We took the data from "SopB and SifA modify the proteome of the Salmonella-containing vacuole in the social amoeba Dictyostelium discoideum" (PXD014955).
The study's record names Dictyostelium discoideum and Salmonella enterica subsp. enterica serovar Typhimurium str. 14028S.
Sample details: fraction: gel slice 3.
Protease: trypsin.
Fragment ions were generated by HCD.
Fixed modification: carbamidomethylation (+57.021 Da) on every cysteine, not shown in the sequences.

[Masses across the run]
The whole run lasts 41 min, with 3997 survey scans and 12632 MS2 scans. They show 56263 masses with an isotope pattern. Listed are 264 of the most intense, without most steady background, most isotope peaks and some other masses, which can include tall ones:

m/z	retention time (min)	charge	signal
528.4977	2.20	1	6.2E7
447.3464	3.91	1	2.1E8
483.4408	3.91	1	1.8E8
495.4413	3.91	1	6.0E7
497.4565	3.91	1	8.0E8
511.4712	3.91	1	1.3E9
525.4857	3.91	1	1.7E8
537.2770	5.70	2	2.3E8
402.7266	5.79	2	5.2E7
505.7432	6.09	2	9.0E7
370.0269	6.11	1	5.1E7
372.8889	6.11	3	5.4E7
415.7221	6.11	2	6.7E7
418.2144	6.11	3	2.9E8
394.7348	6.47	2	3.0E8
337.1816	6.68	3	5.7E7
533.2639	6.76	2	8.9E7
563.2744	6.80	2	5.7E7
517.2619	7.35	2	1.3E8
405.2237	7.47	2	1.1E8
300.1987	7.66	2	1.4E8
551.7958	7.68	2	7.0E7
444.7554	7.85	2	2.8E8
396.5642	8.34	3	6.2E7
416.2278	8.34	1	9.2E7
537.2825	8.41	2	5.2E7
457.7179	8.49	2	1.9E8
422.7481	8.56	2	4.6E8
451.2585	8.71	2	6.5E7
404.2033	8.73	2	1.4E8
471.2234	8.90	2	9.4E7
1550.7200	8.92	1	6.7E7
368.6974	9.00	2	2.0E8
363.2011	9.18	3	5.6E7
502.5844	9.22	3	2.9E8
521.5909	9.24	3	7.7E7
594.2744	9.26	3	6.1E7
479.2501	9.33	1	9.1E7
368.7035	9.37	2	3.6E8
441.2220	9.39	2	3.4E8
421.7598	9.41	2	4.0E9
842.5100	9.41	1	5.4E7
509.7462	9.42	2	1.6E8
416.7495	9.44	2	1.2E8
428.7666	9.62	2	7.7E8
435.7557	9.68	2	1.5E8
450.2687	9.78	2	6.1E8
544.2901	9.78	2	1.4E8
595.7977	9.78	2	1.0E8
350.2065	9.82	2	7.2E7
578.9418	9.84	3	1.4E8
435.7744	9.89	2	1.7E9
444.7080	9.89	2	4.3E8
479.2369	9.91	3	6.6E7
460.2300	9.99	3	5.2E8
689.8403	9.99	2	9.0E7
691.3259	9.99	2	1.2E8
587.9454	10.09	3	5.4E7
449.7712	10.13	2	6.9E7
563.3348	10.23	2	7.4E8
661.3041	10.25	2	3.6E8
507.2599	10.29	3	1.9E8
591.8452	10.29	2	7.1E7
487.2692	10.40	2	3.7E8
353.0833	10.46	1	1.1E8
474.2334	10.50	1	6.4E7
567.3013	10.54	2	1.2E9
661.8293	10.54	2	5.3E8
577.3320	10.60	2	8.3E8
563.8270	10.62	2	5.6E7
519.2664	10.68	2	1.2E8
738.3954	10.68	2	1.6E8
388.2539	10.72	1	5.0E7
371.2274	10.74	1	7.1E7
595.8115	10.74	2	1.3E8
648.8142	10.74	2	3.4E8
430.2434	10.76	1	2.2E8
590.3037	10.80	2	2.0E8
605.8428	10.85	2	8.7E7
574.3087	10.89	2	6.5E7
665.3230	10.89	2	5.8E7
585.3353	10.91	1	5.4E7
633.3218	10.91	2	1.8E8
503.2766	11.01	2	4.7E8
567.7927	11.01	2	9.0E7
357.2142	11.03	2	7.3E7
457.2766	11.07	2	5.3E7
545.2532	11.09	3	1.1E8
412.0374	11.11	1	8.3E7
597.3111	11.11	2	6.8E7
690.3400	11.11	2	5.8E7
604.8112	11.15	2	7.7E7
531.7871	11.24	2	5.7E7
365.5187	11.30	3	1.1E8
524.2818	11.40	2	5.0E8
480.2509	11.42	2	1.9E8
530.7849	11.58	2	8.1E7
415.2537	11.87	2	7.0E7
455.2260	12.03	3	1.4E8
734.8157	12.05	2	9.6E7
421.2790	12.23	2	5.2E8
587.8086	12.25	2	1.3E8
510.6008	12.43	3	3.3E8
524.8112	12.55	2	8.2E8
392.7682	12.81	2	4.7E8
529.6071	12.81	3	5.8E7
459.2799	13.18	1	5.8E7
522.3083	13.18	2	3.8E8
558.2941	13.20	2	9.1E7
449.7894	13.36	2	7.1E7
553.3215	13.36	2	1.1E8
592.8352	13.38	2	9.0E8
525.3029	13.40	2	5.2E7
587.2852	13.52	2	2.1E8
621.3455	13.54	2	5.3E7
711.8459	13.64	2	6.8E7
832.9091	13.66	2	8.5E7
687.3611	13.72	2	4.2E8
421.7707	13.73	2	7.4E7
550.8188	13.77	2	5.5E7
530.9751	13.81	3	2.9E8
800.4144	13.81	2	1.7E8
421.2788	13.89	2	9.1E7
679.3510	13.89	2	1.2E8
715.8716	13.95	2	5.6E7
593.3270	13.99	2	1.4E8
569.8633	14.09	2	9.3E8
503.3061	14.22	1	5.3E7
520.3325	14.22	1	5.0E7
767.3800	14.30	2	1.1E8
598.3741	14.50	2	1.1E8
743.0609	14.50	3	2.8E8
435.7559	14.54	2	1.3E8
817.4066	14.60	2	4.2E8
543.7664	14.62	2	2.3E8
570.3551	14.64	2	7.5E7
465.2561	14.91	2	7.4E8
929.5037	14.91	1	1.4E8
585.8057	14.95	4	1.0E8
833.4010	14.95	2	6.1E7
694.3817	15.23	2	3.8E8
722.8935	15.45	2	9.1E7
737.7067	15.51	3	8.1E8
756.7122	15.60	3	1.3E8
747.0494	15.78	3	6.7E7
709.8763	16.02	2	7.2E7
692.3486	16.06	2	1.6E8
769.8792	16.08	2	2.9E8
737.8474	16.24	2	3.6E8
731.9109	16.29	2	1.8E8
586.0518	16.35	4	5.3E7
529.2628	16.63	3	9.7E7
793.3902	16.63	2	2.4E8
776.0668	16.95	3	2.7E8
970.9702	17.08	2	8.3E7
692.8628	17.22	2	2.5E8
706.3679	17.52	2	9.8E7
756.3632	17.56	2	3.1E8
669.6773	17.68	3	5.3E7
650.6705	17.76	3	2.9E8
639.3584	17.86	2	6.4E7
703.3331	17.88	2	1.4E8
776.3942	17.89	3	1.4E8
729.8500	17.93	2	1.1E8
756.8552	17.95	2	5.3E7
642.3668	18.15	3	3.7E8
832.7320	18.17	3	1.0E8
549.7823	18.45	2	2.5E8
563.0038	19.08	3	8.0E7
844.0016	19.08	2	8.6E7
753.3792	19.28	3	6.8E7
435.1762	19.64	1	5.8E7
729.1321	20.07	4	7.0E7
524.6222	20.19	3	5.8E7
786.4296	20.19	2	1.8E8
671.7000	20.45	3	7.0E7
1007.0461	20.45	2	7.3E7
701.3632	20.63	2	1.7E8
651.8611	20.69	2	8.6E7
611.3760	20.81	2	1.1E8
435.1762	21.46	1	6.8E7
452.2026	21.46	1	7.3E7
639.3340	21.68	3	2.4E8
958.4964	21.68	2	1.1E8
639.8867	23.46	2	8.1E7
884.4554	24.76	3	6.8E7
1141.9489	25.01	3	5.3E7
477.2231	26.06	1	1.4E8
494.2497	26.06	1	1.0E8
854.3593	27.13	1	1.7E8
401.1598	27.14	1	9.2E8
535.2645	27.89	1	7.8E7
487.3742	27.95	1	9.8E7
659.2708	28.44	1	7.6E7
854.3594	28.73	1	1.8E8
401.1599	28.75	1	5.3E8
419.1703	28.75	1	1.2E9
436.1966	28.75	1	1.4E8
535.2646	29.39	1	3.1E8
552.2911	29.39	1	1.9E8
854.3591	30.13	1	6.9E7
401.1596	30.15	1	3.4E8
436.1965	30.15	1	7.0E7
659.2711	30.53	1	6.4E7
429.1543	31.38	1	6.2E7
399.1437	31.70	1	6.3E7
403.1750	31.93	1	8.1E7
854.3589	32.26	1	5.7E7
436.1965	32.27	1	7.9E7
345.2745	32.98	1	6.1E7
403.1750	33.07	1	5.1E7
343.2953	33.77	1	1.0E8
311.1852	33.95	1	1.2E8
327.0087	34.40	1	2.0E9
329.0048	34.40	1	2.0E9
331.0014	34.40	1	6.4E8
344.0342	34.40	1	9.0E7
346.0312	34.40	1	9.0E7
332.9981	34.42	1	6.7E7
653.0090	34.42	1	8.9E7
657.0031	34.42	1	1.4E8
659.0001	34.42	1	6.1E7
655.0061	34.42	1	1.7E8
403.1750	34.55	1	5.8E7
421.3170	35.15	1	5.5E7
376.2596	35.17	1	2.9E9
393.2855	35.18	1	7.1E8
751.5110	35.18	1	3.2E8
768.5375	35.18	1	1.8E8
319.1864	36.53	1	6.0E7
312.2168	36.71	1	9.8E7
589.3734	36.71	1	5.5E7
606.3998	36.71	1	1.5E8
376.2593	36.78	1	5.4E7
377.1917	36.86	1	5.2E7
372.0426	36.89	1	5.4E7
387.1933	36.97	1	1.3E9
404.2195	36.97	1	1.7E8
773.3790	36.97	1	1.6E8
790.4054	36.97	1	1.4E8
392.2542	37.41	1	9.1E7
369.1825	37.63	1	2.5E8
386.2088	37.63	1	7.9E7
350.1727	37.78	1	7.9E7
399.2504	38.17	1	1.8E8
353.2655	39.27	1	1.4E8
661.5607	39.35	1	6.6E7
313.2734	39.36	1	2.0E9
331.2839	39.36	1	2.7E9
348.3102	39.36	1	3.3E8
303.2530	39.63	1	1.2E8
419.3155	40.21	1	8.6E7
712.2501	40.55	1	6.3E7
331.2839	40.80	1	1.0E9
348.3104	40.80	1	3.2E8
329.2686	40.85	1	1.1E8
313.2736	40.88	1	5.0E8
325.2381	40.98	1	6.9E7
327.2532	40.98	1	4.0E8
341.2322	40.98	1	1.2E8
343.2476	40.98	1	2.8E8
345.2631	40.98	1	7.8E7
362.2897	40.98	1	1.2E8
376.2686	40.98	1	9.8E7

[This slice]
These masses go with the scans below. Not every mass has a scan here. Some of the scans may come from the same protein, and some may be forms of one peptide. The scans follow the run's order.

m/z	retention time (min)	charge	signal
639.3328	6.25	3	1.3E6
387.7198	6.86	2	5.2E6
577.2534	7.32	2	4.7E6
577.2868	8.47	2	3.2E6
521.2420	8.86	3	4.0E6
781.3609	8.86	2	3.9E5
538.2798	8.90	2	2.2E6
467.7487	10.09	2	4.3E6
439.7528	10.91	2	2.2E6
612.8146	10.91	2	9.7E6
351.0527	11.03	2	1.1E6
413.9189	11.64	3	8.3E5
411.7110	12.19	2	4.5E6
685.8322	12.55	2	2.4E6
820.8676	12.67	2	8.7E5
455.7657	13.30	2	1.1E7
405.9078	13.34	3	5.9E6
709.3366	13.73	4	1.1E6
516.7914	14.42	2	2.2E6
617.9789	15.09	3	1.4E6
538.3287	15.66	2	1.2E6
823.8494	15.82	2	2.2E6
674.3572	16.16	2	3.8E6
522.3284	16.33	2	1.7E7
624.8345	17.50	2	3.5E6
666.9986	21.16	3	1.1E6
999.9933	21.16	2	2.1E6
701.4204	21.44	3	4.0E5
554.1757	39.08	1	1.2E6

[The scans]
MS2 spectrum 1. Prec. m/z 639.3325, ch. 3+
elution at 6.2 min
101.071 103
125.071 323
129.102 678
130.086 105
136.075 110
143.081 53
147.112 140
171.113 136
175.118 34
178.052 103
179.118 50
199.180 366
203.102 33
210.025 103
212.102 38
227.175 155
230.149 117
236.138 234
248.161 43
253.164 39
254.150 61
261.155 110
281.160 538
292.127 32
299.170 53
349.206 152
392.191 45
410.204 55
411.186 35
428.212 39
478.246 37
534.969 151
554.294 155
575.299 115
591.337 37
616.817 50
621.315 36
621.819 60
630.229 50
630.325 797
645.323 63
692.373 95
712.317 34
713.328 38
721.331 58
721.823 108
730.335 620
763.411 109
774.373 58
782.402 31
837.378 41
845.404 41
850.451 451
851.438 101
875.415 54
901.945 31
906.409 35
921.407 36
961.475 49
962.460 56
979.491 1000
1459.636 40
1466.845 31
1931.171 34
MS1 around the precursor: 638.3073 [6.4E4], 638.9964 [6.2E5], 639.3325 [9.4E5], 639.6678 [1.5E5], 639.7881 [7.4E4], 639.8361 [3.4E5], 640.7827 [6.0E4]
Top hit: ILTKPPTDSSTEQQQNK selected as M+1
How sure: near certain
Protein: Ribosome biogenesis protein BOP1 homolog (DDB_G0281839, Q54TD8)
Peaks accounted for: {"y1 +K": 147.112, "y2 +N": 261.155, "y5 +QQQ": 645.323, "y6 +E": 774.373, "y7 +T": 875.415, "y13(2+)": 730.335, "b2 +IL": 227.175, "y1-H2O": 129.102, "y1-NH3": 130.086, "y13-H2O(2+)": 721.331, "y13-NH3(2+)": 721.823, "a2": 199.180, "internal-PPTD": 411.186, "imm Q": 101.071}

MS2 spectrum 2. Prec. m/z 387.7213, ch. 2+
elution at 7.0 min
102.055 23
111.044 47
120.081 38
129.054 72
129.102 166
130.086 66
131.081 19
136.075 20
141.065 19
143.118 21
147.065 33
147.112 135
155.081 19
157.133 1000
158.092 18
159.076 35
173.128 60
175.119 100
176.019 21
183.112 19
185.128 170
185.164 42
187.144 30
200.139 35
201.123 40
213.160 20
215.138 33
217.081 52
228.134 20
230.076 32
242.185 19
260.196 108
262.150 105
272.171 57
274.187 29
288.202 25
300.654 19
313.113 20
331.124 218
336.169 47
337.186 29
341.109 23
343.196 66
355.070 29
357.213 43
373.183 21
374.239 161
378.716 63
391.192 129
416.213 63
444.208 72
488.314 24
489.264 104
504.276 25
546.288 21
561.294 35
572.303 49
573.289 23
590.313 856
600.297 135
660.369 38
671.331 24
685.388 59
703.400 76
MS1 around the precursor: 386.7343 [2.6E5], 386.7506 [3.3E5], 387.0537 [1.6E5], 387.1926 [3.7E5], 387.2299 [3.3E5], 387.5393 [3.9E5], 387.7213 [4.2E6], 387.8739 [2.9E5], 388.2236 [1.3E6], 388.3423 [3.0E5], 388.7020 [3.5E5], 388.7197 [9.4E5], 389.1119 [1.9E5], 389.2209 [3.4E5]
Top hit: ALTDNLK
How sure: near certain
Protein: Uncharacterized protein (DDB_G0273247, Q557C7)
Peaks accounted for: {"y1 +K": 147.112, "y2 +L": 260.196, "y3 +N": 374.239, "y4 +D": 489.264, "y5 +T": 590.313, "y6 +L": 703.400, "b2 +AL": 185.128, "y1-H2O": 129.102, "y1-NH3": 130.086, "y2-H2O": 242.185, "y3-NH3": 357.213, "y5-H2O": 572.303, "y5-NH3": 573.289, "y6-H2O": 685.388, "y6-H2O(2+)": 343.196, "a2": 157.133, "parent-H2O(2+)": 378.716, "internal-LT-CO": 187.144, "internal-NL-CO": 200.139, "internal-LT": 215.138, "internal-TD": 217.081, "internal-NL": 228.134, "internal-DN": 230.076, "internal-TDN-H2O": 313.113, "internal-TDN": 331.124, "internal-LTDN": 444.208}

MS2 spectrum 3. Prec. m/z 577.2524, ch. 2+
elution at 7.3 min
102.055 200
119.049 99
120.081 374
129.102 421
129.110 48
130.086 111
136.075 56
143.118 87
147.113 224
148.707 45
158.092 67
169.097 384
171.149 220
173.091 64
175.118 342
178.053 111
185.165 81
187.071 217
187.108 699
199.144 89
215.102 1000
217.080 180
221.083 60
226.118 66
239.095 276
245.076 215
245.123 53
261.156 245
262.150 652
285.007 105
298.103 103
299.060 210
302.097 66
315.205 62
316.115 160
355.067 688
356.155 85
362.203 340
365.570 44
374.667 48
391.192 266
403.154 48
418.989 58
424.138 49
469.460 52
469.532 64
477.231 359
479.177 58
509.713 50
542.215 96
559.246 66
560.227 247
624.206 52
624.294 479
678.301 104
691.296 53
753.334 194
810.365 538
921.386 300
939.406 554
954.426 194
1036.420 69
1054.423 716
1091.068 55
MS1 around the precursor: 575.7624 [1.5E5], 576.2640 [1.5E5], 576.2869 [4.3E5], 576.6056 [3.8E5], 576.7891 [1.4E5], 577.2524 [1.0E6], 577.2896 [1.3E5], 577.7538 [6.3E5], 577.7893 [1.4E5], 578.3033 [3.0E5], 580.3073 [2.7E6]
Top hit: VDEGEFDTNK
How sure: near certain
Protein: Uncharacterized protein (DDB_G0273247, Q557C7)
Peaks accounted for: {"y1 +K": 147.113, "y2 +N": 261.156, "y3 +T": 362.203, "y4 +D": 477.231, "y5 +F": 624.294, "y6 +E": 753.334, "y7 +G": 810.365, "y8 +E": 939.406, "y9 +D": 1054.423, "b2 +VD": 215.102, "y1-H2O": 129.102, "y1-NH3": 130.086, "y8-H2O": 921.386, "y9-H2O": 1036.420, "a2": 187.108, "internal-EG": 187.071, "internal-DT": 217.080, "internal-DE": 245.076, "internal-EGE-H2O": 298.103, "internal-DEG": 302.097, "internal-EGE": 316.115, "imm E": 102.055, "imm F": 120.081}

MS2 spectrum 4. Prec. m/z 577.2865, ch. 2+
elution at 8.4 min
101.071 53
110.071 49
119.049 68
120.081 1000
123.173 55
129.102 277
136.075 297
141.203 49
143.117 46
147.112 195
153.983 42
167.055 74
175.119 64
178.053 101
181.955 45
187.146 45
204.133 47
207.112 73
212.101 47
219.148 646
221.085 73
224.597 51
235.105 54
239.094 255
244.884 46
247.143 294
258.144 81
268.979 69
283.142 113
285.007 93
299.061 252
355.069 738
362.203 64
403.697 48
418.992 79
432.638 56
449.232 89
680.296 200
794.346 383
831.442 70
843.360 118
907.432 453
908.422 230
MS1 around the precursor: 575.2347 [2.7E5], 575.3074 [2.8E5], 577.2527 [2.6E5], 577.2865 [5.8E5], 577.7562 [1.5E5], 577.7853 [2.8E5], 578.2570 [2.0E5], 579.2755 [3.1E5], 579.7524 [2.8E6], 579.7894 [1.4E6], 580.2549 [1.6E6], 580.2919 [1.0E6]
Top hit: FVINCASSQK
How sure: near certain
Protein: Uncharacterized protein (DDB_G0273247, Q557C7)
Peaks accounted for: {"y1 +K": 147.112, "y3 +SQ": 362.203, "y4 +S": 449.232, "y6 +CA": 680.296, "y7 +N": 794.346, "y8 +I": 907.432, "b2 +FV": 247.143, "y1-H2O": 129.102, "y2-NH3": 258.144, "a2": 219.148, "imm Q": 101.071, "imm F": 120.081}

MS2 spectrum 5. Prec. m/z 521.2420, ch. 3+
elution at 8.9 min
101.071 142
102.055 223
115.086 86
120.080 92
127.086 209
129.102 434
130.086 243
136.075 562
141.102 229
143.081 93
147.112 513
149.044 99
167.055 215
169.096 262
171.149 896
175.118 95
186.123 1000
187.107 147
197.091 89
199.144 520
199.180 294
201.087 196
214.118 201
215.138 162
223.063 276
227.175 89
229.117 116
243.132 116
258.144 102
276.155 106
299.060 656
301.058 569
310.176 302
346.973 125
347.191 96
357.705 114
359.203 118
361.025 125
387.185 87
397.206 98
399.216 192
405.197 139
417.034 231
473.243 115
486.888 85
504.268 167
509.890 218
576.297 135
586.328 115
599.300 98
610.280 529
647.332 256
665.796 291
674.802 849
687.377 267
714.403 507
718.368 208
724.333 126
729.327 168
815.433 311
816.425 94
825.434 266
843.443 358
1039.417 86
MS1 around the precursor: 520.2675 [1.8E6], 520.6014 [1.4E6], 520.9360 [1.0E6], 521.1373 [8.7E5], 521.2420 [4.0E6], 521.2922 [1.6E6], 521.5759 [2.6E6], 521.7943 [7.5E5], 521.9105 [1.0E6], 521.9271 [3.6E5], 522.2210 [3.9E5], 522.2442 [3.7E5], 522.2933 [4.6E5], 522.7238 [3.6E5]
Top hit: NVESFRDDTTSYK
How sure: near certain
Protein: Uncharacterized protein (DDB_G0273247, Q557C7)
Peaks accounted for: {"y1 +K": 147.112, "y2 +Y": 310.176, "y3 +S": 397.206, "y5 +TT": 599.300, "y10(2+)": 610.280, "y11(2+) +E": 674.802, "y12(2+) +V": 724.333, "b2 +NV": 214.118, "y1-H2O": 129.102, "y1-NH3": 130.086, "y11-H2O(2+)": 665.796, "b2-NH3": 197.091, "a2": 186.123, "imm E": 102.055, "imm F": 120.080, "imm Y": 136.075}
Further peaks fit a co-eluting peptide: ILQTINPSR, 2+, precursor 521.31. Ions: y1 175.118, b2 227.175, y3 359.203, y4 473.243, y5 586.328, y6 687.377, y7 815.433

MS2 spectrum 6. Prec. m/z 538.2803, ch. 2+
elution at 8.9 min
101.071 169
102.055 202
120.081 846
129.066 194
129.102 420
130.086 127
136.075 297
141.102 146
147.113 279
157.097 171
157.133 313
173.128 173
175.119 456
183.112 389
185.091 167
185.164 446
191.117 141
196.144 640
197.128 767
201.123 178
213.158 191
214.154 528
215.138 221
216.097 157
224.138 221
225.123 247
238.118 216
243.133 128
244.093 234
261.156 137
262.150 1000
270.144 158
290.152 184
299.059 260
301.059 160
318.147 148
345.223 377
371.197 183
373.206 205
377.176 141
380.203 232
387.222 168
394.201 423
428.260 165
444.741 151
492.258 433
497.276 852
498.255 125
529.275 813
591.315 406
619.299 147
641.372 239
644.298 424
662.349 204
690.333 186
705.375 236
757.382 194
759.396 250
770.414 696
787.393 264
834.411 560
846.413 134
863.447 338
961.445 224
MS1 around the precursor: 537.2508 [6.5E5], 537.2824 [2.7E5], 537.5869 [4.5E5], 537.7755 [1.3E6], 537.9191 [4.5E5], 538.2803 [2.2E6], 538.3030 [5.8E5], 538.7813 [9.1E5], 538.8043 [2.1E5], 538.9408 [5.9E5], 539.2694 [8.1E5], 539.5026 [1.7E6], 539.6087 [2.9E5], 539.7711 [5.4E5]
Top hit: QIENVM(ox)GLR
How sure: near certain
Protein: Uncharacterized protein (DDB_G0273247, Q557C7)
Peaks accounted for: {"y1 +R": 175.119, "y3 +GL": 345.223, "y4 +M(ox)": 492.258, "y6 +NV": 705.375, "y7 +E": 834.411, "b3 +QIE": 371.197, "y4-CH4SO": 428.260, "y4-NH3(2+)": 238.118, "y6-CH4SO": 641.372, "y7-CH4SO": 770.414, "b2-H2O": 224.138, "b2-NH3": 225.123, "a1": 101.071, "a2": 214.154, "parent-H2O(2+)": 529.275, "internal-M(ox)GL": 318.147, "imm E": 102.055}

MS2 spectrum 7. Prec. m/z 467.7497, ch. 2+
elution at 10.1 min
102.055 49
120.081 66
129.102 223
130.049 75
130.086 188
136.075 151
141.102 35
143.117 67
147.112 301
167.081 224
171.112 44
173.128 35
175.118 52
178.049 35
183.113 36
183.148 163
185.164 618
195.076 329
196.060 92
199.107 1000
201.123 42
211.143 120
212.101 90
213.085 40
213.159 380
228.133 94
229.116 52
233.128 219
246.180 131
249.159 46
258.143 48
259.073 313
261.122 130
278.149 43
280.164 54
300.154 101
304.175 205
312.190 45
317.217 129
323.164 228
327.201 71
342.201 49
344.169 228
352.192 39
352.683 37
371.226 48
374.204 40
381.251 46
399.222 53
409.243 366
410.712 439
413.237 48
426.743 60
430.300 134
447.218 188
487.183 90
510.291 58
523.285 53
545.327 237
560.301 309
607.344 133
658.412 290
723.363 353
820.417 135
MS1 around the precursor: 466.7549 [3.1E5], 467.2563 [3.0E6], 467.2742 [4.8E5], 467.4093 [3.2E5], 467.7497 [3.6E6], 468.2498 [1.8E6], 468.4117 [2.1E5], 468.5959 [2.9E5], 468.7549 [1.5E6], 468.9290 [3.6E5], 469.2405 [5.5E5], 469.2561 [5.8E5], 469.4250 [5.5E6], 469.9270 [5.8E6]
Top hit: EM(ox)IDLAVK
How sure: near certain
Protein: Uncharacterized protein (DDB_G0273247, Q557C7)
Peaks accounted for: {"y1 +K": 147.112, "y2 +V": 246.180, "y3 +A": 317.217, "y4 +L": 430.300, "y5 +D": 545.327, "y6 +I": 658.412, "y1-H2O": 129.102, "y1-NH3": 130.086, "b2-CH4SO": 213.085, "b2-H2O": 259.073, "b4-H2O": 487.183, "a1": 102.055}

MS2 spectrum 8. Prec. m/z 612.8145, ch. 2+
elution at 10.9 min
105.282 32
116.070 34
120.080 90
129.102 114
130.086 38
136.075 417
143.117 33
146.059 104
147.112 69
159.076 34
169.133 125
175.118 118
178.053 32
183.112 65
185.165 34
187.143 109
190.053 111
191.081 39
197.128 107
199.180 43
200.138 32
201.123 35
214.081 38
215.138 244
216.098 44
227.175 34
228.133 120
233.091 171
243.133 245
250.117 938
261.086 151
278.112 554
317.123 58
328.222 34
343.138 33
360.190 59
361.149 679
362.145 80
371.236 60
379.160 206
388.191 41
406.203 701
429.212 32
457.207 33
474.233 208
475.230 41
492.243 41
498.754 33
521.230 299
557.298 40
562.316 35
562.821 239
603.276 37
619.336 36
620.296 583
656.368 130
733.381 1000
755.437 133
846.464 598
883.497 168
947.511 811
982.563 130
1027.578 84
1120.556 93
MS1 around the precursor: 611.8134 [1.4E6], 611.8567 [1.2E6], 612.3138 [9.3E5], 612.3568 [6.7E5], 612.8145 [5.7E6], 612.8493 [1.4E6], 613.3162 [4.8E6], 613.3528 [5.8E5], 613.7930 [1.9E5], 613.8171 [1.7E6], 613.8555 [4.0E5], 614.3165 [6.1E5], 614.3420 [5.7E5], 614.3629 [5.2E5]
Top hit: NYTIIVDGSSR
How sure: near certain
Protein: Uncharacterized protein (DDB_G0273247, Q557C7)
Peaks accounted for: {"y1 +R": 175.118, "y4 +GSS": 406.203, "y5 +D": 521.230, "y6 +V": 620.296, "y7 +I": 733.381, "y8 +I": 846.464, "y9 +T": 947.511, "b2 +NY": 278.112, "b3 +T": 379.160, "b4 +I": 492.243, "y4-H2O": 388.191, "y6-NH3": 603.276, "b2-NH3": 261.086, "b3-H2O": 361.149, "b4-H2O": 474.233, "a2": 250.117, "internal-TI-CO": 187.143, "internal-TI-H2O": 197.128, "internal-II-CO": 199.180, "internal-TI": 215.138, "internal-II": 227.175, "internal-TII": 328.222, "imm Y": 136.075}

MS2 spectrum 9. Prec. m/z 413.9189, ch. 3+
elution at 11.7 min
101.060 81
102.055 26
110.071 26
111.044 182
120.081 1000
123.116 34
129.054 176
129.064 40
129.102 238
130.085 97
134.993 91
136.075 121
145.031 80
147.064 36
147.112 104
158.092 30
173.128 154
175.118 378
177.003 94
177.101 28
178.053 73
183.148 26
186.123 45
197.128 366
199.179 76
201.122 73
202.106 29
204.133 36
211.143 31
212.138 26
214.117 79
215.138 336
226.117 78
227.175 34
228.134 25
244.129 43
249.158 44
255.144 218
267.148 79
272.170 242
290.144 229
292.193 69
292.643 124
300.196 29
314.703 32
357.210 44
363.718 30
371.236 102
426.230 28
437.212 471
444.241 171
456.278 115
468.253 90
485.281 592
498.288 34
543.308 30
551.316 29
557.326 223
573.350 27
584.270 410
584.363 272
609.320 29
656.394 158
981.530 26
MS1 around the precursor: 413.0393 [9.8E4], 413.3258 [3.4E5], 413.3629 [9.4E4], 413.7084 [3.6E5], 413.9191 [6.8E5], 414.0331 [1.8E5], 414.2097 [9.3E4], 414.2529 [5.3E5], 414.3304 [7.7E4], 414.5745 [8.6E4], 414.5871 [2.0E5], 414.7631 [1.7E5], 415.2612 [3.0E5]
Top hit: SIKDIVVNVPR
How sure: near certain
Protein: Uncharacterized protein (DDB_G0273247, Q557C7)
Peaks accounted for: {"y1 +R": 175.118, "y2 +P": 272.170, "y3 +V": 371.236, "y3(2+)": 186.123, "y4 +N": 485.281, "b2 +SI": 201.122, "b4 +KD": 444.241, "b5 +I": 557.326, "b6 +V": 656.394, "y1-NH3": 158.092, "y2-NH3": 255.144, "y4-NH3": 468.253, "b4-H2O": 426.230, "a2": 173.128, "internal-IKD": 357.210, "internal-KDIV": 456.278}

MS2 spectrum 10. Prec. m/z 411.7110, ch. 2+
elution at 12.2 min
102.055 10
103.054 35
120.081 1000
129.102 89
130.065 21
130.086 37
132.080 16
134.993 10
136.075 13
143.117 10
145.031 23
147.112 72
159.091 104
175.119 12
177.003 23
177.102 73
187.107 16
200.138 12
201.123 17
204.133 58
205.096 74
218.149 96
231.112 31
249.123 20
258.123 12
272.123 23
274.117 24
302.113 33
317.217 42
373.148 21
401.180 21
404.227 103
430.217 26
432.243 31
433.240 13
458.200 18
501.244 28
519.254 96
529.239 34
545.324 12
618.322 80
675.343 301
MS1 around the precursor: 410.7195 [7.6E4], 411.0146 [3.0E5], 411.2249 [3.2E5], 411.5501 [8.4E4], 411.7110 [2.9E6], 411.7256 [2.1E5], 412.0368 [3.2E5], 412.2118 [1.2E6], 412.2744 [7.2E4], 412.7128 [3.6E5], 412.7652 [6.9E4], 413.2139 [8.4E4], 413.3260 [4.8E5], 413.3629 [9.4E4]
Top hit: FGVDWAK
How sure: near certain
Protein: Uncharacterized protein (DDB_G0273247, Q557C7)
Peaks accounted for: {"y1 +K": 147.112, "y2 +A": 218.149, "y3 +W": 404.227, "y4 +D": 519.254, "y5 +V": 618.322, "y6 +G": 675.343, "b2 +FG": 205.096, "y1-H2O": 129.102, "y1-NH3": 130.086, "y2-H2O": 200.138, "y2-NH3": 201.123, "y4-H2O": 501.244, "b4-H2O": 401.180, "a2": 177.102, "internal-WA": 258.123, "internal-GVD": 272.123, "internal-DW-CO": 274.117, "internal-DW": 302.113, "internal-DWA": 373.148, "internal-GVDW": 458.200, "imm F": 120.081, "imm W": 159.091}

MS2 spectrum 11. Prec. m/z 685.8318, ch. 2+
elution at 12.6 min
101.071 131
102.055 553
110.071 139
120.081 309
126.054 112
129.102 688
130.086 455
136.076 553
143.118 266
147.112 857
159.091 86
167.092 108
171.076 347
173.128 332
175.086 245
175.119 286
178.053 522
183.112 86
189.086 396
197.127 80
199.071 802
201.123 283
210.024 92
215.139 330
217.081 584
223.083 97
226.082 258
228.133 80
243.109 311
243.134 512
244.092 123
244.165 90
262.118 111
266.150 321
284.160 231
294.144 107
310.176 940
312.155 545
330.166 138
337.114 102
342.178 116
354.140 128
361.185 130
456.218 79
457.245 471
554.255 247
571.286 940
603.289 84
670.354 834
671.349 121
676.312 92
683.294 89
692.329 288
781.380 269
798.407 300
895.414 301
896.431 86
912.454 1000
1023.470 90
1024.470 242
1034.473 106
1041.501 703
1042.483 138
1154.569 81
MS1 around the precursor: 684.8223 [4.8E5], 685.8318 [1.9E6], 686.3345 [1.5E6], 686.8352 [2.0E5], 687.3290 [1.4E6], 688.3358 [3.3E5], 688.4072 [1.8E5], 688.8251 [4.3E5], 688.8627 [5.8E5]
Top hit: ESLENQVNFYK
How sure: near certain
Protein: Uncharacterized protein (DDB_G0273247, Q557C7)
Peaks accounted for: {"y1 +K": 147.112, "y2 +Y": 310.176, "y3 +F": 457.245, "y4 +N": 571.286, "y5 +V": 670.354, "y6 +Q": 798.407, "y7 +N": 912.454, "y8 +E": 1041.501, "b2 +ES": 217.081, "b3 +L": 330.166, "y1-H2O": 129.102, "y1-NH3": 130.086, "y4-NH3": 554.255, "y6-NH3": 781.380, "y8-NH3": 1024.470, "b2-H2O": 199.071, "b3-H2O": 312.155, "b6-H2O": 683.294, "a1": 102.055, "a2": 189.086, "internal-SL-CO": 173.128, "internal-SL-H2O": 183.112, "internal-SL": 201.123, "internal-LE-CO": 215.139, "internal-EN-H2O": 226.082, "internal-QV": 228.133, "internal-NQ": 243.109, "internal-LE": 243.134, "internal-EN": 244.092, "internal-NF": 262.118, "internal-NQV": 342.178, "internal-VNF": 361.185, "internal-NQVN": 456.218, "imm Q": 101.071, "imm F": 120.081, "imm Y": 136.076}

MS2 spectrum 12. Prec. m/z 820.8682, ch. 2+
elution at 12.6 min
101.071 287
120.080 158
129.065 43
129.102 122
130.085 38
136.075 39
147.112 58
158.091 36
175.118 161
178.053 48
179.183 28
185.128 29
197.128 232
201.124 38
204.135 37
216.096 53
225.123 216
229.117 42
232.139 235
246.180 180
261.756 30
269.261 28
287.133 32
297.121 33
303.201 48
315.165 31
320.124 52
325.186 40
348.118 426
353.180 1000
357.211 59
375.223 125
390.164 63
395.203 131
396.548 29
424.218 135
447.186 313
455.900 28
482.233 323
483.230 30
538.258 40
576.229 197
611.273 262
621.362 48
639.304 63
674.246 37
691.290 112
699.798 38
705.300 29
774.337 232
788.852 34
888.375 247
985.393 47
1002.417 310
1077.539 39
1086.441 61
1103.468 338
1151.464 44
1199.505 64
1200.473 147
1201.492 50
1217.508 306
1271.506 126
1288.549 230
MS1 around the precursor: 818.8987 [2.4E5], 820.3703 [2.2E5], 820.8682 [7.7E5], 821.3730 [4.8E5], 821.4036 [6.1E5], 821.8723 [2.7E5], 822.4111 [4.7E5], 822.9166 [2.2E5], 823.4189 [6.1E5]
Top hit: (pyro)-QIQANTNNYESYGR
How sure: near certain
Protein: Uncharacterized protein (DDB_G0273247, Q557C7)
Peaks accounted for: {"y1 +R": 175.118, "y2 +G": 232.139, "y3 +Y": 395.203, "y4 +S": 482.233, "y5 +E": 611.273, "y6 +Y": 774.337, "y7 +N": 888.375, "y8 +N": 1002.417, "y9 +T": 1103.468, "y10 +N": 1217.508, "y11 +A": 1288.549, "b2 +(pyro)-QI": 225.123, "b3 +Q": 353.180, "b4 +A": 424.218, "b5 +N": 538.258, "b6 +T": 639.304, "y1-NH3": 158.091, "y8-NH3": 985.393, "y9-NH3": 1086.441, "y10-H2O": 1199.505, "y10-NH3": 1200.473, "y11-NH3": 1271.506, "y12-H2O(2+)": 699.798, "a2": 197.128, "a3": 325.186, "internal-NT": 216.096, "internal-ANT": 287.133, "imm Q": 101.071, "imm Y": 136.075}

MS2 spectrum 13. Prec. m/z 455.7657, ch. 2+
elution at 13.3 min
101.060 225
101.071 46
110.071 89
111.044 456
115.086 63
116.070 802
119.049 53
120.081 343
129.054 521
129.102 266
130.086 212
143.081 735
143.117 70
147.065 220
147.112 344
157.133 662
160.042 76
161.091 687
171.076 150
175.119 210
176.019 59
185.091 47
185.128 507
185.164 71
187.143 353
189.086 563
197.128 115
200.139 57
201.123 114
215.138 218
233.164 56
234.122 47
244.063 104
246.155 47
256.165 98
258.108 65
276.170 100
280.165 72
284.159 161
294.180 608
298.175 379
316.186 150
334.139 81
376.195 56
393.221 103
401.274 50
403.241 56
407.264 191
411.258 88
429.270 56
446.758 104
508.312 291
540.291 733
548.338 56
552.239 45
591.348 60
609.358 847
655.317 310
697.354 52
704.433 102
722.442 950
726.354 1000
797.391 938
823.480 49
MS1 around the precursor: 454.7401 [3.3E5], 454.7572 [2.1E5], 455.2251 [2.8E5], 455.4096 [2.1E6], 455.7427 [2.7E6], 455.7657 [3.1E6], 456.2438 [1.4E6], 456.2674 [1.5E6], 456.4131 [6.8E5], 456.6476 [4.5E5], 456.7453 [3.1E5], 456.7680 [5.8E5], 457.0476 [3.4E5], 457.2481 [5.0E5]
Top hit: STLTTLFK
How sure: near certain
Protein: Uncharacterized protein (DDB_G0273247, Q557C7)
Peaks accounted for: {"y1 +K": 147.112, "y2 +F": 294.180, "y3 +L": 407.264, "y4 +T": 508.312, "y5 +T": 609.358, "y6 +L": 722.442, "b2 +ST": 189.086, "y1-H2O": 129.102, "y1-NH3": 130.086, "y2-H2O": 276.170, "y5-H2O": 591.348, "y6-H2O": 704.433, "y7-H2O(2+)": 403.241, "b2-H2O": 171.076, "b3-H2O": 284.159, "a2": 161.091, "parent-H2O(2+)": 446.758, "internal-TLT-H2O": 298.175, "internal-TLT": 316.186, "internal-LTTL": 429.270, "imm F": 120.081}

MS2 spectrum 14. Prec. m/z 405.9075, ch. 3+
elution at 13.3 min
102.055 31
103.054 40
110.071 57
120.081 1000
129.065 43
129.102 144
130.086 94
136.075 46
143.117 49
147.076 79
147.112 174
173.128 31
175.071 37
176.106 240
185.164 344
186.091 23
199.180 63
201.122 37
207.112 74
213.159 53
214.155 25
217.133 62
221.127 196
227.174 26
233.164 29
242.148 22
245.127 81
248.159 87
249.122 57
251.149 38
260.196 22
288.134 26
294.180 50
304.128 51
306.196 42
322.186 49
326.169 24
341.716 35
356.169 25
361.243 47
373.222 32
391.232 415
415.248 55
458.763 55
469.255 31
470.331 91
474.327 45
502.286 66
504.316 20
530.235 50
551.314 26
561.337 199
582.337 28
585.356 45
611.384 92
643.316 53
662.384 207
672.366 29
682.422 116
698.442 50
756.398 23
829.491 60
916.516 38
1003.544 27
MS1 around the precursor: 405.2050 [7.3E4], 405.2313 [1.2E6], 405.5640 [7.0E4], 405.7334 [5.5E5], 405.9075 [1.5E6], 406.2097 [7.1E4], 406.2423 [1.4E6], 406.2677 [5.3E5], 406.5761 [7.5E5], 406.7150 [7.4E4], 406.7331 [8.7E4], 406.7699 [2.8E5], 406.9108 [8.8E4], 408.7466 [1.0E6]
Top hit: VISSFAHLLTK
How sure: near certain
Protein: Uncharacterized protein (DDB_G0273247, Q557C7)
Peaks accounted for: {"y1 +K": 147.112, "y2 +T": 248.159, "y3 +L": 361.243, "y4 +L": 474.327, "y5 +H": 611.384, "y5(2+)": 306.196, "y6 +A": 682.422, "y6(2+)": 341.716, "y7 +F": 829.491, "y7(2+)": 415.248, "y8 +S": 916.516, "y8(2+)": 458.763, "y9 +S": 1003.544, "b2 +VI": 213.159, "y1-H2O": 129.102, "y1-NH3": 130.086, "a2": 185.164, "internal-SS-CO": 147.076, "internal-IS-CO": 173.128, "internal-SS": 175.071, "internal-LL-CO": 199.180, "internal-IS": 201.122, "internal-LL": 227.174, "internal-HL": 251.149, "internal-AHL": 322.186, "internal-FAH": 356.169, "internal-FAHL": 469.255, "imm H": 110.071, "imm F": 120.081}

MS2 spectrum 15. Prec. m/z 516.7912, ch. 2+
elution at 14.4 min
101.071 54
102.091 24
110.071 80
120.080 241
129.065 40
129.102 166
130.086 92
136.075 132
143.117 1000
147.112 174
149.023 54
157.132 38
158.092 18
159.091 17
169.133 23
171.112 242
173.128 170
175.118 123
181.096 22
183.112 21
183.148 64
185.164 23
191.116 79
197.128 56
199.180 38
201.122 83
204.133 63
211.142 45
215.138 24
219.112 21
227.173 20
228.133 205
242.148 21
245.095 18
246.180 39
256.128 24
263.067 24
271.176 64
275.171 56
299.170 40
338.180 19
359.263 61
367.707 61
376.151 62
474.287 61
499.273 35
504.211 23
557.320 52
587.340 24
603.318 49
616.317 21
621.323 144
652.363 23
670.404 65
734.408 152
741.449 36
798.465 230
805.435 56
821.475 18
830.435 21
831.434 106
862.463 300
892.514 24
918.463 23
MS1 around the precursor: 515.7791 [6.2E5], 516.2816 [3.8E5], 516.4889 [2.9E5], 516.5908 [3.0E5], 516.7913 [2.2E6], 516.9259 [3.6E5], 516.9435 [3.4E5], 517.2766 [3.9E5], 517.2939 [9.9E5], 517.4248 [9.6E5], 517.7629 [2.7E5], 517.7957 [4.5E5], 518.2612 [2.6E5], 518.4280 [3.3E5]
Top hit: GLGAIM(ox)DLVK
How sure: near certain
Protein: Uncharacterized protein (DDB_G0273247, Q557C7)
Peaks accounted for: {"y1 +K": 147.112, "y2 +V": 246.180, "y3 +L": 359.263, "y4 +D": 474.287, "y5 +M(ox)": 621.323, "y6 +I": 734.408, "y6(2+)": 367.707, "y7 +A": 805.435, "y8 +G": 862.463, "b2 +GL": 171.112, "b3 +G": 228.133, "b4 +A": 299.170, "y1-H2O": 129.102, "y1-NH3": 130.086, "y5-H2O": 603.318, "y6-CH4SO": 670.404, "y7-CH4SO": 741.449, "y8-CH4SO": 798.465, "a2": 143.117, "a4": 271.176, "internal-GA-CO": 101.071, "internal-GA": 129.065, "internal-LGA": 242.148, "internal-M(ox)D": 263.067, "internal-IM(ox)D": 376.151}

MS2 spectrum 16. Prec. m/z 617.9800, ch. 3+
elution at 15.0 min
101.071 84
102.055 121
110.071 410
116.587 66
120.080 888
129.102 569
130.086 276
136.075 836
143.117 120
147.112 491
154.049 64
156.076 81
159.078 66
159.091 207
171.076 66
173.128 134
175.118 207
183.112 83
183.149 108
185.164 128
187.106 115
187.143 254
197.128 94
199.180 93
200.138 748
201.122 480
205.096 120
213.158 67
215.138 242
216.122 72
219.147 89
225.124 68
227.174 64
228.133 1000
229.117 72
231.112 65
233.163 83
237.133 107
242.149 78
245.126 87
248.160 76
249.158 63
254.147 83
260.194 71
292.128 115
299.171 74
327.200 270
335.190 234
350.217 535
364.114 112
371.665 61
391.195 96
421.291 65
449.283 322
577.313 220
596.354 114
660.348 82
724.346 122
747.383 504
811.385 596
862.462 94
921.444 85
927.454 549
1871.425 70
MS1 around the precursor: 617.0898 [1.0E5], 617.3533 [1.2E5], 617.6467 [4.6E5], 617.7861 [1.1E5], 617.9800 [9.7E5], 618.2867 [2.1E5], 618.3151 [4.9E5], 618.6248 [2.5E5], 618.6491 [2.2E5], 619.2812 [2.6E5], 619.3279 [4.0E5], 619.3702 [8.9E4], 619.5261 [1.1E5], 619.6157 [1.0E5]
Top hit: VIHVFSEDISM(ox)ELSTK selected as M+1
How sure: near certain
Protein: Uncharacterized protein (DDB_G0273247, Q557C7)
Peaks accounted for: {"y1 +K": 147.112, "y2 +T": 248.160, "y3 +S": 335.190, "y5 +EL": 577.313, "y6 +M(ox)": 724.346, "y7 +S": 811.385, "b2 +VI": 213.158, "b3 +H": 350.217, "b4 +V": 449.283, "b5 +F": 596.354, "b8 +SED": 927.454, "y1-H2O": 129.102, "y1-NH3": 130.086, "y3-H2O(2+)": 159.091, "y6-CH4SO": 660.348, "y7-CH4SO": 747.383, "a2": 185.164, "a4": 421.291, "internal-SM(ox)E": 364.114, "imm E": 102.055, "imm H": 110.071, "imm F": 120.080}

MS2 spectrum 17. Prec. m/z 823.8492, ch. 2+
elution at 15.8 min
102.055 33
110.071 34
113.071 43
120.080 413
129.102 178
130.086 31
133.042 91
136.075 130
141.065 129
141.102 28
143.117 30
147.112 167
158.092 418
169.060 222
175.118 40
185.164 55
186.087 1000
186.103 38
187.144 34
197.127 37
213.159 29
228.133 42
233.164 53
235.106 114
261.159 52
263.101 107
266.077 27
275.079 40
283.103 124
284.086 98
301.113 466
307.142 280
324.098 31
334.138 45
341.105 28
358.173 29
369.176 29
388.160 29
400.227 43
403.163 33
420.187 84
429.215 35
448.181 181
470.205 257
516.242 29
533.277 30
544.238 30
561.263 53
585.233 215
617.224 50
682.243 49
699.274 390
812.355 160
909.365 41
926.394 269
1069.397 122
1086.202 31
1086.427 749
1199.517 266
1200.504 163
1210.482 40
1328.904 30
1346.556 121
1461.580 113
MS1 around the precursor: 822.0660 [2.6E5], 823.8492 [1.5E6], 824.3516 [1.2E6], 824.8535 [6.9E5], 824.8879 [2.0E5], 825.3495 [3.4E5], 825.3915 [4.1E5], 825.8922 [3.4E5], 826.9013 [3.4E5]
Top hit: NADFLCNLNDYCK
How sure: near certain
Protein: Uncharacterized protein (DDB_G0273247, Q557C7)
Peaks accounted for: {"y1 +K": 147.112, "y2 +C": 307.142, "y3 +Y": 470.205, "y4 +D": 585.233, "y5 +N": 699.274, "y6 +L": 812.355, "y7 +N": 926.394, "y8 +C": 1086.427, "y9 +L": 1199.517, "b2 +NA": 186.087, "b3 +D": 301.113, "b4 +F": 448.181, "b5 +L": 561.263, "y1-H2O": 129.102, "y1-NH3": 130.086, "y5-NH3": 682.243, "y7-NH3": 909.365, "y8-NH3": 1069.397, "b2-NH3": 169.060, "b3-H2O": 283.103, "b3-NH3": 284.086, "b5-NH3": 544.238, "a2": 158.092, "a4": 420.187, "internal-NL": 228.133, "internal-FL-CO": 233.164, "internal-DF-CO": 235.106, "internal-FL": 261.159, "internal-DF": 263.101, "internal-CN": 275.079, "internal-YC": 324.098, "internal-ADF": 334.138, "internal-LCN": 388.160, "imm F": 120.080, "imm C(cam)": 133.042, "imm Y": 136.075}

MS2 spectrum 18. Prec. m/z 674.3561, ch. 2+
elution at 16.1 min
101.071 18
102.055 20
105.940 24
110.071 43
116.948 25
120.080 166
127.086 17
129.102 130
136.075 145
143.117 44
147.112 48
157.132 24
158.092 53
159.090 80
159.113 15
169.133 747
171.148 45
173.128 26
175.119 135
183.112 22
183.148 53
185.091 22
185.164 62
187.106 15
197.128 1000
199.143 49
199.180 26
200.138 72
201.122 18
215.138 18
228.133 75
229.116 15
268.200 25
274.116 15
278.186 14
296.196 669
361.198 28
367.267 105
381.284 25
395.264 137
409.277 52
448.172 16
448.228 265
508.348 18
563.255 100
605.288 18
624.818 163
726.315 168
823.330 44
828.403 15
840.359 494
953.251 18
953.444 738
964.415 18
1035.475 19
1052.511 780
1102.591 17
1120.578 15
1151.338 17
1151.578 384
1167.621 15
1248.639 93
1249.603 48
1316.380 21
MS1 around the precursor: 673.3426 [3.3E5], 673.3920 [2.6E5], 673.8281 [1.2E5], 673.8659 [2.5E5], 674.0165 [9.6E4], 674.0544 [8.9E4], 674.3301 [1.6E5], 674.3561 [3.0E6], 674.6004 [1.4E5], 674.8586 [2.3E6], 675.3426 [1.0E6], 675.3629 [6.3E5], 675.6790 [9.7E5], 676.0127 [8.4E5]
Top hit: VPVVINYDSWR
How sure: near certain
Protein: Uncharacterized protein (DDB_G0273247, Q557C7)
Peaks accounted for: {"y1 +R": 175.119, "y2 +W": 361.198, "y3 +S": 448.228, "y4 +D": 563.255, "y5 +Y": 726.315, "y6 +N": 840.359, "y7 +I": 953.444, "y8 +V": 1052.511, "y9 +V": 1151.578, "y10 +P": 1248.639, "y10(2+)": 624.818, "b2 +VP": 197.128, "b3 +V": 296.196, "b4 +V": 395.264, "b5 +I": 508.348, "y1-NH3": 158.092, "y6-NH3": 823.330, "y8-NH3": 1035.475, "b3-H2O": 278.186, "a2": 169.133, "a3": 268.200, "a4": 367.267, "internal-VV-CO": 171.148, "internal-VV": 199.143, "internal-IN-CO": 200.138, "internal-IN": 228.133, "internal-SW": 274.116, "internal-PVVI": 409.277, "imm Y": 136.075, "imm W": 159.090}

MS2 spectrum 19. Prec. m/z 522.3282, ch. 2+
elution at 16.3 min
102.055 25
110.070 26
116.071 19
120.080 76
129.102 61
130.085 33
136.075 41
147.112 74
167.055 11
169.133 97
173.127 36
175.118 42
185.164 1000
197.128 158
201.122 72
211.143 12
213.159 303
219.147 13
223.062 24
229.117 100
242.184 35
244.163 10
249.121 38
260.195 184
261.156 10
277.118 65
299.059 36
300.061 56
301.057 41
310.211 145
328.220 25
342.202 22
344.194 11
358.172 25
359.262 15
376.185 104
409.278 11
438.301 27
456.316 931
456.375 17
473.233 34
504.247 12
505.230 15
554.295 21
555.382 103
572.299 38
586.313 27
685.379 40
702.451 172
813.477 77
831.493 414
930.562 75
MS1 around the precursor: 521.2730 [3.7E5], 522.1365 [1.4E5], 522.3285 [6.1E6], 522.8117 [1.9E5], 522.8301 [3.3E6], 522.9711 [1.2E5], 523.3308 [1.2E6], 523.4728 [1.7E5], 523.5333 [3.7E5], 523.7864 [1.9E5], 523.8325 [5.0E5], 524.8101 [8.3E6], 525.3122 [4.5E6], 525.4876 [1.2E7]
Top hit: IVEFVPVLK
How sure: near certain
Protein: Uncharacterized protein (DDB_G0273247, Q557C7)
Peaks accounted for: {"y1 +K": 147.112, "y2 +L": 260.195, "y3 +V": 359.262, "y4 +P": 456.316, "y5 +V": 555.382, "y6 +F": 702.451, "y7 +E": 831.493, "y8 +V": 930.562, "b2 +IV": 213.159, "b3 +E": 342.202, "y1-H2O": 129.102, "y1-NH3": 130.085, "y2-H2O": 242.184, "y7-H2O": 813.477, "a2": 185.164, "internal-VP-CO": 169.133, "internal-VP": 197.128, "internal-VE-CO": 201.122, "internal-VE": 229.117, "internal-EF-CO": 249.121, "internal-EF": 277.118, "internal-PVL": 310.211, "internal-FVP": 344.194, "internal-VEF-H2O": 358.172, "internal-VEF": 376.185, "internal-VPVL": 409.278, "imm E": 102.055, "imm F": 120.080}

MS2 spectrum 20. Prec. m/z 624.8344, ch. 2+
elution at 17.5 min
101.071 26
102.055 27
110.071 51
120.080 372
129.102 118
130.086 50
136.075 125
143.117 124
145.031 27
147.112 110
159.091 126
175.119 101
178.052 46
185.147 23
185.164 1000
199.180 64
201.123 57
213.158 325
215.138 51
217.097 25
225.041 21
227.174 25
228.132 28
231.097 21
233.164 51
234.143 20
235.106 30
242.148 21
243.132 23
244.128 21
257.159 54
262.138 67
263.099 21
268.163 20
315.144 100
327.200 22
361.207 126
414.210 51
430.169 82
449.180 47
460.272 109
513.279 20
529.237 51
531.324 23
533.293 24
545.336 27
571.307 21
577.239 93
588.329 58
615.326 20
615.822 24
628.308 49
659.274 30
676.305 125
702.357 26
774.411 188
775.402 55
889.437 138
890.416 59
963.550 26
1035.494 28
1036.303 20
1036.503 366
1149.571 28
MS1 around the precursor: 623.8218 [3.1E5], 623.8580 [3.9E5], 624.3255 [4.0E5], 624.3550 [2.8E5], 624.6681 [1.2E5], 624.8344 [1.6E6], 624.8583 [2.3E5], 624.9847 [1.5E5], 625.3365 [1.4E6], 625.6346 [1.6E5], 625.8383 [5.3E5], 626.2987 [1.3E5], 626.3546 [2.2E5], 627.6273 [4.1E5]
Top hit: VIFDWQVVDK
How sure: near certain
Protein: Uncharacterized protein (DDB_G0273247, Q557C7)
Peaks accounted for: {"y1 +K": 147.112, "y2 +D": 262.138, "y3 +V": 361.207, "y4 +V": 460.272, "y5 +Q": 588.329, "y6 +W": 774.411, "y7 +D": 889.437, "y8 +F": 1036.503, "b2 +VI": 213.158, "y1-H2O": 129.102, "y1-NH3": 130.086, "y2-H2O": 244.128, "y5-NH3": 571.307, "a2": 185.164, "parent-H2O(2+)": 615.822, "internal-QV": 228.132, "internal-FD-CO": 235.106, "internal-FD": 263.099, "internal-WQ": 315.144, "internal-QVV": 327.200, "internal-WQV": 414.210, "internal-DWQ": 430.169, "internal-FDW": 449.180, "internal-WQVV": 513.279, "internal-DWQV": 529.237, "internal-FDWQ": 577.239, "imm Q": 101.071, "imm F": 120.080, "imm W": 159.091}

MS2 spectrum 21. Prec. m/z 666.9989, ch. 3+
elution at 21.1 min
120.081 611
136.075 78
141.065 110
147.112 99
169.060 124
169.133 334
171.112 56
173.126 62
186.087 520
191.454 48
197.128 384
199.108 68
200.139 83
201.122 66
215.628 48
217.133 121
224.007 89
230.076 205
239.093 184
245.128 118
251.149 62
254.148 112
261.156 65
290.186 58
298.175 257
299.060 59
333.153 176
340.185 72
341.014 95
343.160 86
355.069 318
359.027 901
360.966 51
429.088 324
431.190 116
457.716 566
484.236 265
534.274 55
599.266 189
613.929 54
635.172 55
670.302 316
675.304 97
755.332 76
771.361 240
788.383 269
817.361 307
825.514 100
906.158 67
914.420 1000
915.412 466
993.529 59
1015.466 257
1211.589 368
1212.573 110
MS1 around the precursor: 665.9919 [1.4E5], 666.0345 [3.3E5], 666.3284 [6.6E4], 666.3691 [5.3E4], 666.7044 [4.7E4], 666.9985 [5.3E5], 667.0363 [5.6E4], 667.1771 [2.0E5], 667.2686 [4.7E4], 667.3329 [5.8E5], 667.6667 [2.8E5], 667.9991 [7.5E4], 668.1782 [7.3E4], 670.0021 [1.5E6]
Top hit: ANFLDNIPVTPFADYSSK
How sure: near certain
Protein: Uncharacterized protein (DDB_G0273247, Q557C7)
Peaks accounted for: {"y1 +K": 147.112, "y4 +YSS": 484.236, "y5 +D": 599.266, "y6 +A": 670.302, "y7 +F": 817.361, "y8 +P": 914.420, "y8(2+)": 457.716, "y9 +T": 1015.466, "y11 +PV": 1211.589, "b2 +AN": 186.087, "b3 +F": 333.153, "b6 +LDN": 675.304, "b7 +I": 788.383, "b2-NH3": 169.060, "b7-NH3": 771.361, "internal-PV-CO": 169.133, "internal-TP-CO": 171.112, "internal-VT-CO": 173.126, "internal-PV": 197.128, "internal-TP": 199.108, "internal-VT": 201.122, "internal-PF-CO": 217.133, "internal-DN": 230.076, "internal-PF": 245.128, "internal-FL": 261.156, "internal-PVT": 298.175, "internal-LDN": 343.160, "internal-PFAD": 431.190, "imm F": 120.081, "imm Y": 136.075}

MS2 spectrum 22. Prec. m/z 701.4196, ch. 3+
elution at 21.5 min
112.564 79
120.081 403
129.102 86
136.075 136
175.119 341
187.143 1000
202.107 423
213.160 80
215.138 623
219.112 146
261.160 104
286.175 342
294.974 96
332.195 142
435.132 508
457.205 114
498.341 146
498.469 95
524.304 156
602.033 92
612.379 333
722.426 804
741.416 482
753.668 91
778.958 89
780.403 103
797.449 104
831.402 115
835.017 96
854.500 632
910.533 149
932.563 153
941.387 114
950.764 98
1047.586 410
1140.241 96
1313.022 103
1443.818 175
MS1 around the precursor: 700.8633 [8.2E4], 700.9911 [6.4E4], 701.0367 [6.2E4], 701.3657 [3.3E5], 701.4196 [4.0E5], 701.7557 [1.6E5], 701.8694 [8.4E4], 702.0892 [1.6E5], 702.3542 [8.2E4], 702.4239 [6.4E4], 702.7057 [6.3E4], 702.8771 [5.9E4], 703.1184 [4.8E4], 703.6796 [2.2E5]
Top hit: TLAFLLPSIVHINAQPVLR
How sure: near certain
Protein: Probable ATP-dependent RNA helicase ddx17 (ddx17, Q54CE0)
Peaks accounted for: {"y1 +R": 175.119, "y5": 612.379, "y7 +NA": 797.449, "y8 +I": 910.533, "y9 +H": 1047.586, "y9(2+)": 524.304, "y13": 1443.818, "y13(2+)": 722.426, "y14(2+) +L": 778.958, "b2 +TL": 215.138, "b3 +A": 286.175, "a2": 187.143, "internal-IV": 213.160, "internal-AF": 219.112, "internal-FL": 261.160, "internal-LAF": 332.195, "imm F": 120.081}

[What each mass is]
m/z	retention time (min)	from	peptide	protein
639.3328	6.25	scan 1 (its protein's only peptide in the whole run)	ILTKPPTDSSTEQQQNK selected as M+1	DDB_G0281839 (rests on one peptide)
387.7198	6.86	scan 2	ALTDNLK	Uncharacterized protein (Q557C7)
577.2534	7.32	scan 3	VDEGEFDTNK	Uncharacterized protein (Q557C7)
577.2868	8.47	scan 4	FVINCASSQK	Uncharacterized protein (Q557C7)
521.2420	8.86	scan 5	NVESFRDDTTSYK	Uncharacterized protein (Q557C7)
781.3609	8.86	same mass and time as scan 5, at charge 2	NVESFRDDTTSYK	Uncharacterized protein (Q557C7)
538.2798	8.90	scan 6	QIENVM(ox)GLR	Uncharacterized protein (Q557C7)
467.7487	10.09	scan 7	EM(ox)IDLAVK	Uncharacterized protein (Q557C7)
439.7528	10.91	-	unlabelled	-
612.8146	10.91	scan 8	NYTIIVDGSSR	Uncharacterized protein (Q557C7)
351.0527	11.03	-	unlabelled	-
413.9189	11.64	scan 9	SIKDIVVNVPR	Uncharacterized protein (Q557C7)
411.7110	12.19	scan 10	FGVDWAK	Uncharacterized protein (Q557C7)
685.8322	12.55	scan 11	ESLENQVNFYK	Uncharacterized protein (Q557C7)
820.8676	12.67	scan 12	(pyro)-QIQANTNNYESYGR	Uncharacterized protein (Q557C7)
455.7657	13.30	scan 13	STLTTLFK	Uncharacterized protein (Q557C7)
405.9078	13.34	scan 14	VISSFAHLLTK	Uncharacterized protein (Q557C7)
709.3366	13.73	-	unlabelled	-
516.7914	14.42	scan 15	GLGAIM(ox)DLVK	Uncharacterized protein (Q557C7)
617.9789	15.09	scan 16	VIHVFSEDISM(ox)ELSTK selected as M+1	Uncharacterized protein (Q557C7)
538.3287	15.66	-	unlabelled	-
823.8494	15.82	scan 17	NADFLCNLNDYCK	Uncharacterized protein (Q557C7)
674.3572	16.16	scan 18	VPVVINYDSWR	Uncharacterized protein (Q557C7)
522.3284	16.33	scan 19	IVEFVPVLK	Uncharacterized protein (Q557C7)
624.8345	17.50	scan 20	VIFDWQVVDK	Uncharacterized protein (Q557C7)
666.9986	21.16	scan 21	ANFLDNIPVTPFADYSSK	Uncharacterized protein (Q557C7)
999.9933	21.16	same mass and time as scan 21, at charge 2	ANFLDNIPVTPFADYSSK	Uncharacterized protein (Q557C7)
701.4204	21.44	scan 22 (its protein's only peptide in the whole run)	TLAFLLPSIVHINAQPVLR	ddx17 (rests on one peptide)
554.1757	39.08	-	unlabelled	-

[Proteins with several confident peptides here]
- Scans 2, 3, 4, 5, 6, 7, 8, 9, 10, 11, 12, 13, 14, 15, 16, 17, 18, 19, 20 and 21: 20 peptides of Uncharacterized protein (DDB_G0273247, Q557C7). These scans cover residues 768-775, 780-825, 894-901, 934-968, 970-979, 1108-1118, 1148-1157, 1238-1266, 1323-1345, 1394-1402 and 1433-1460 of its 1560 residues.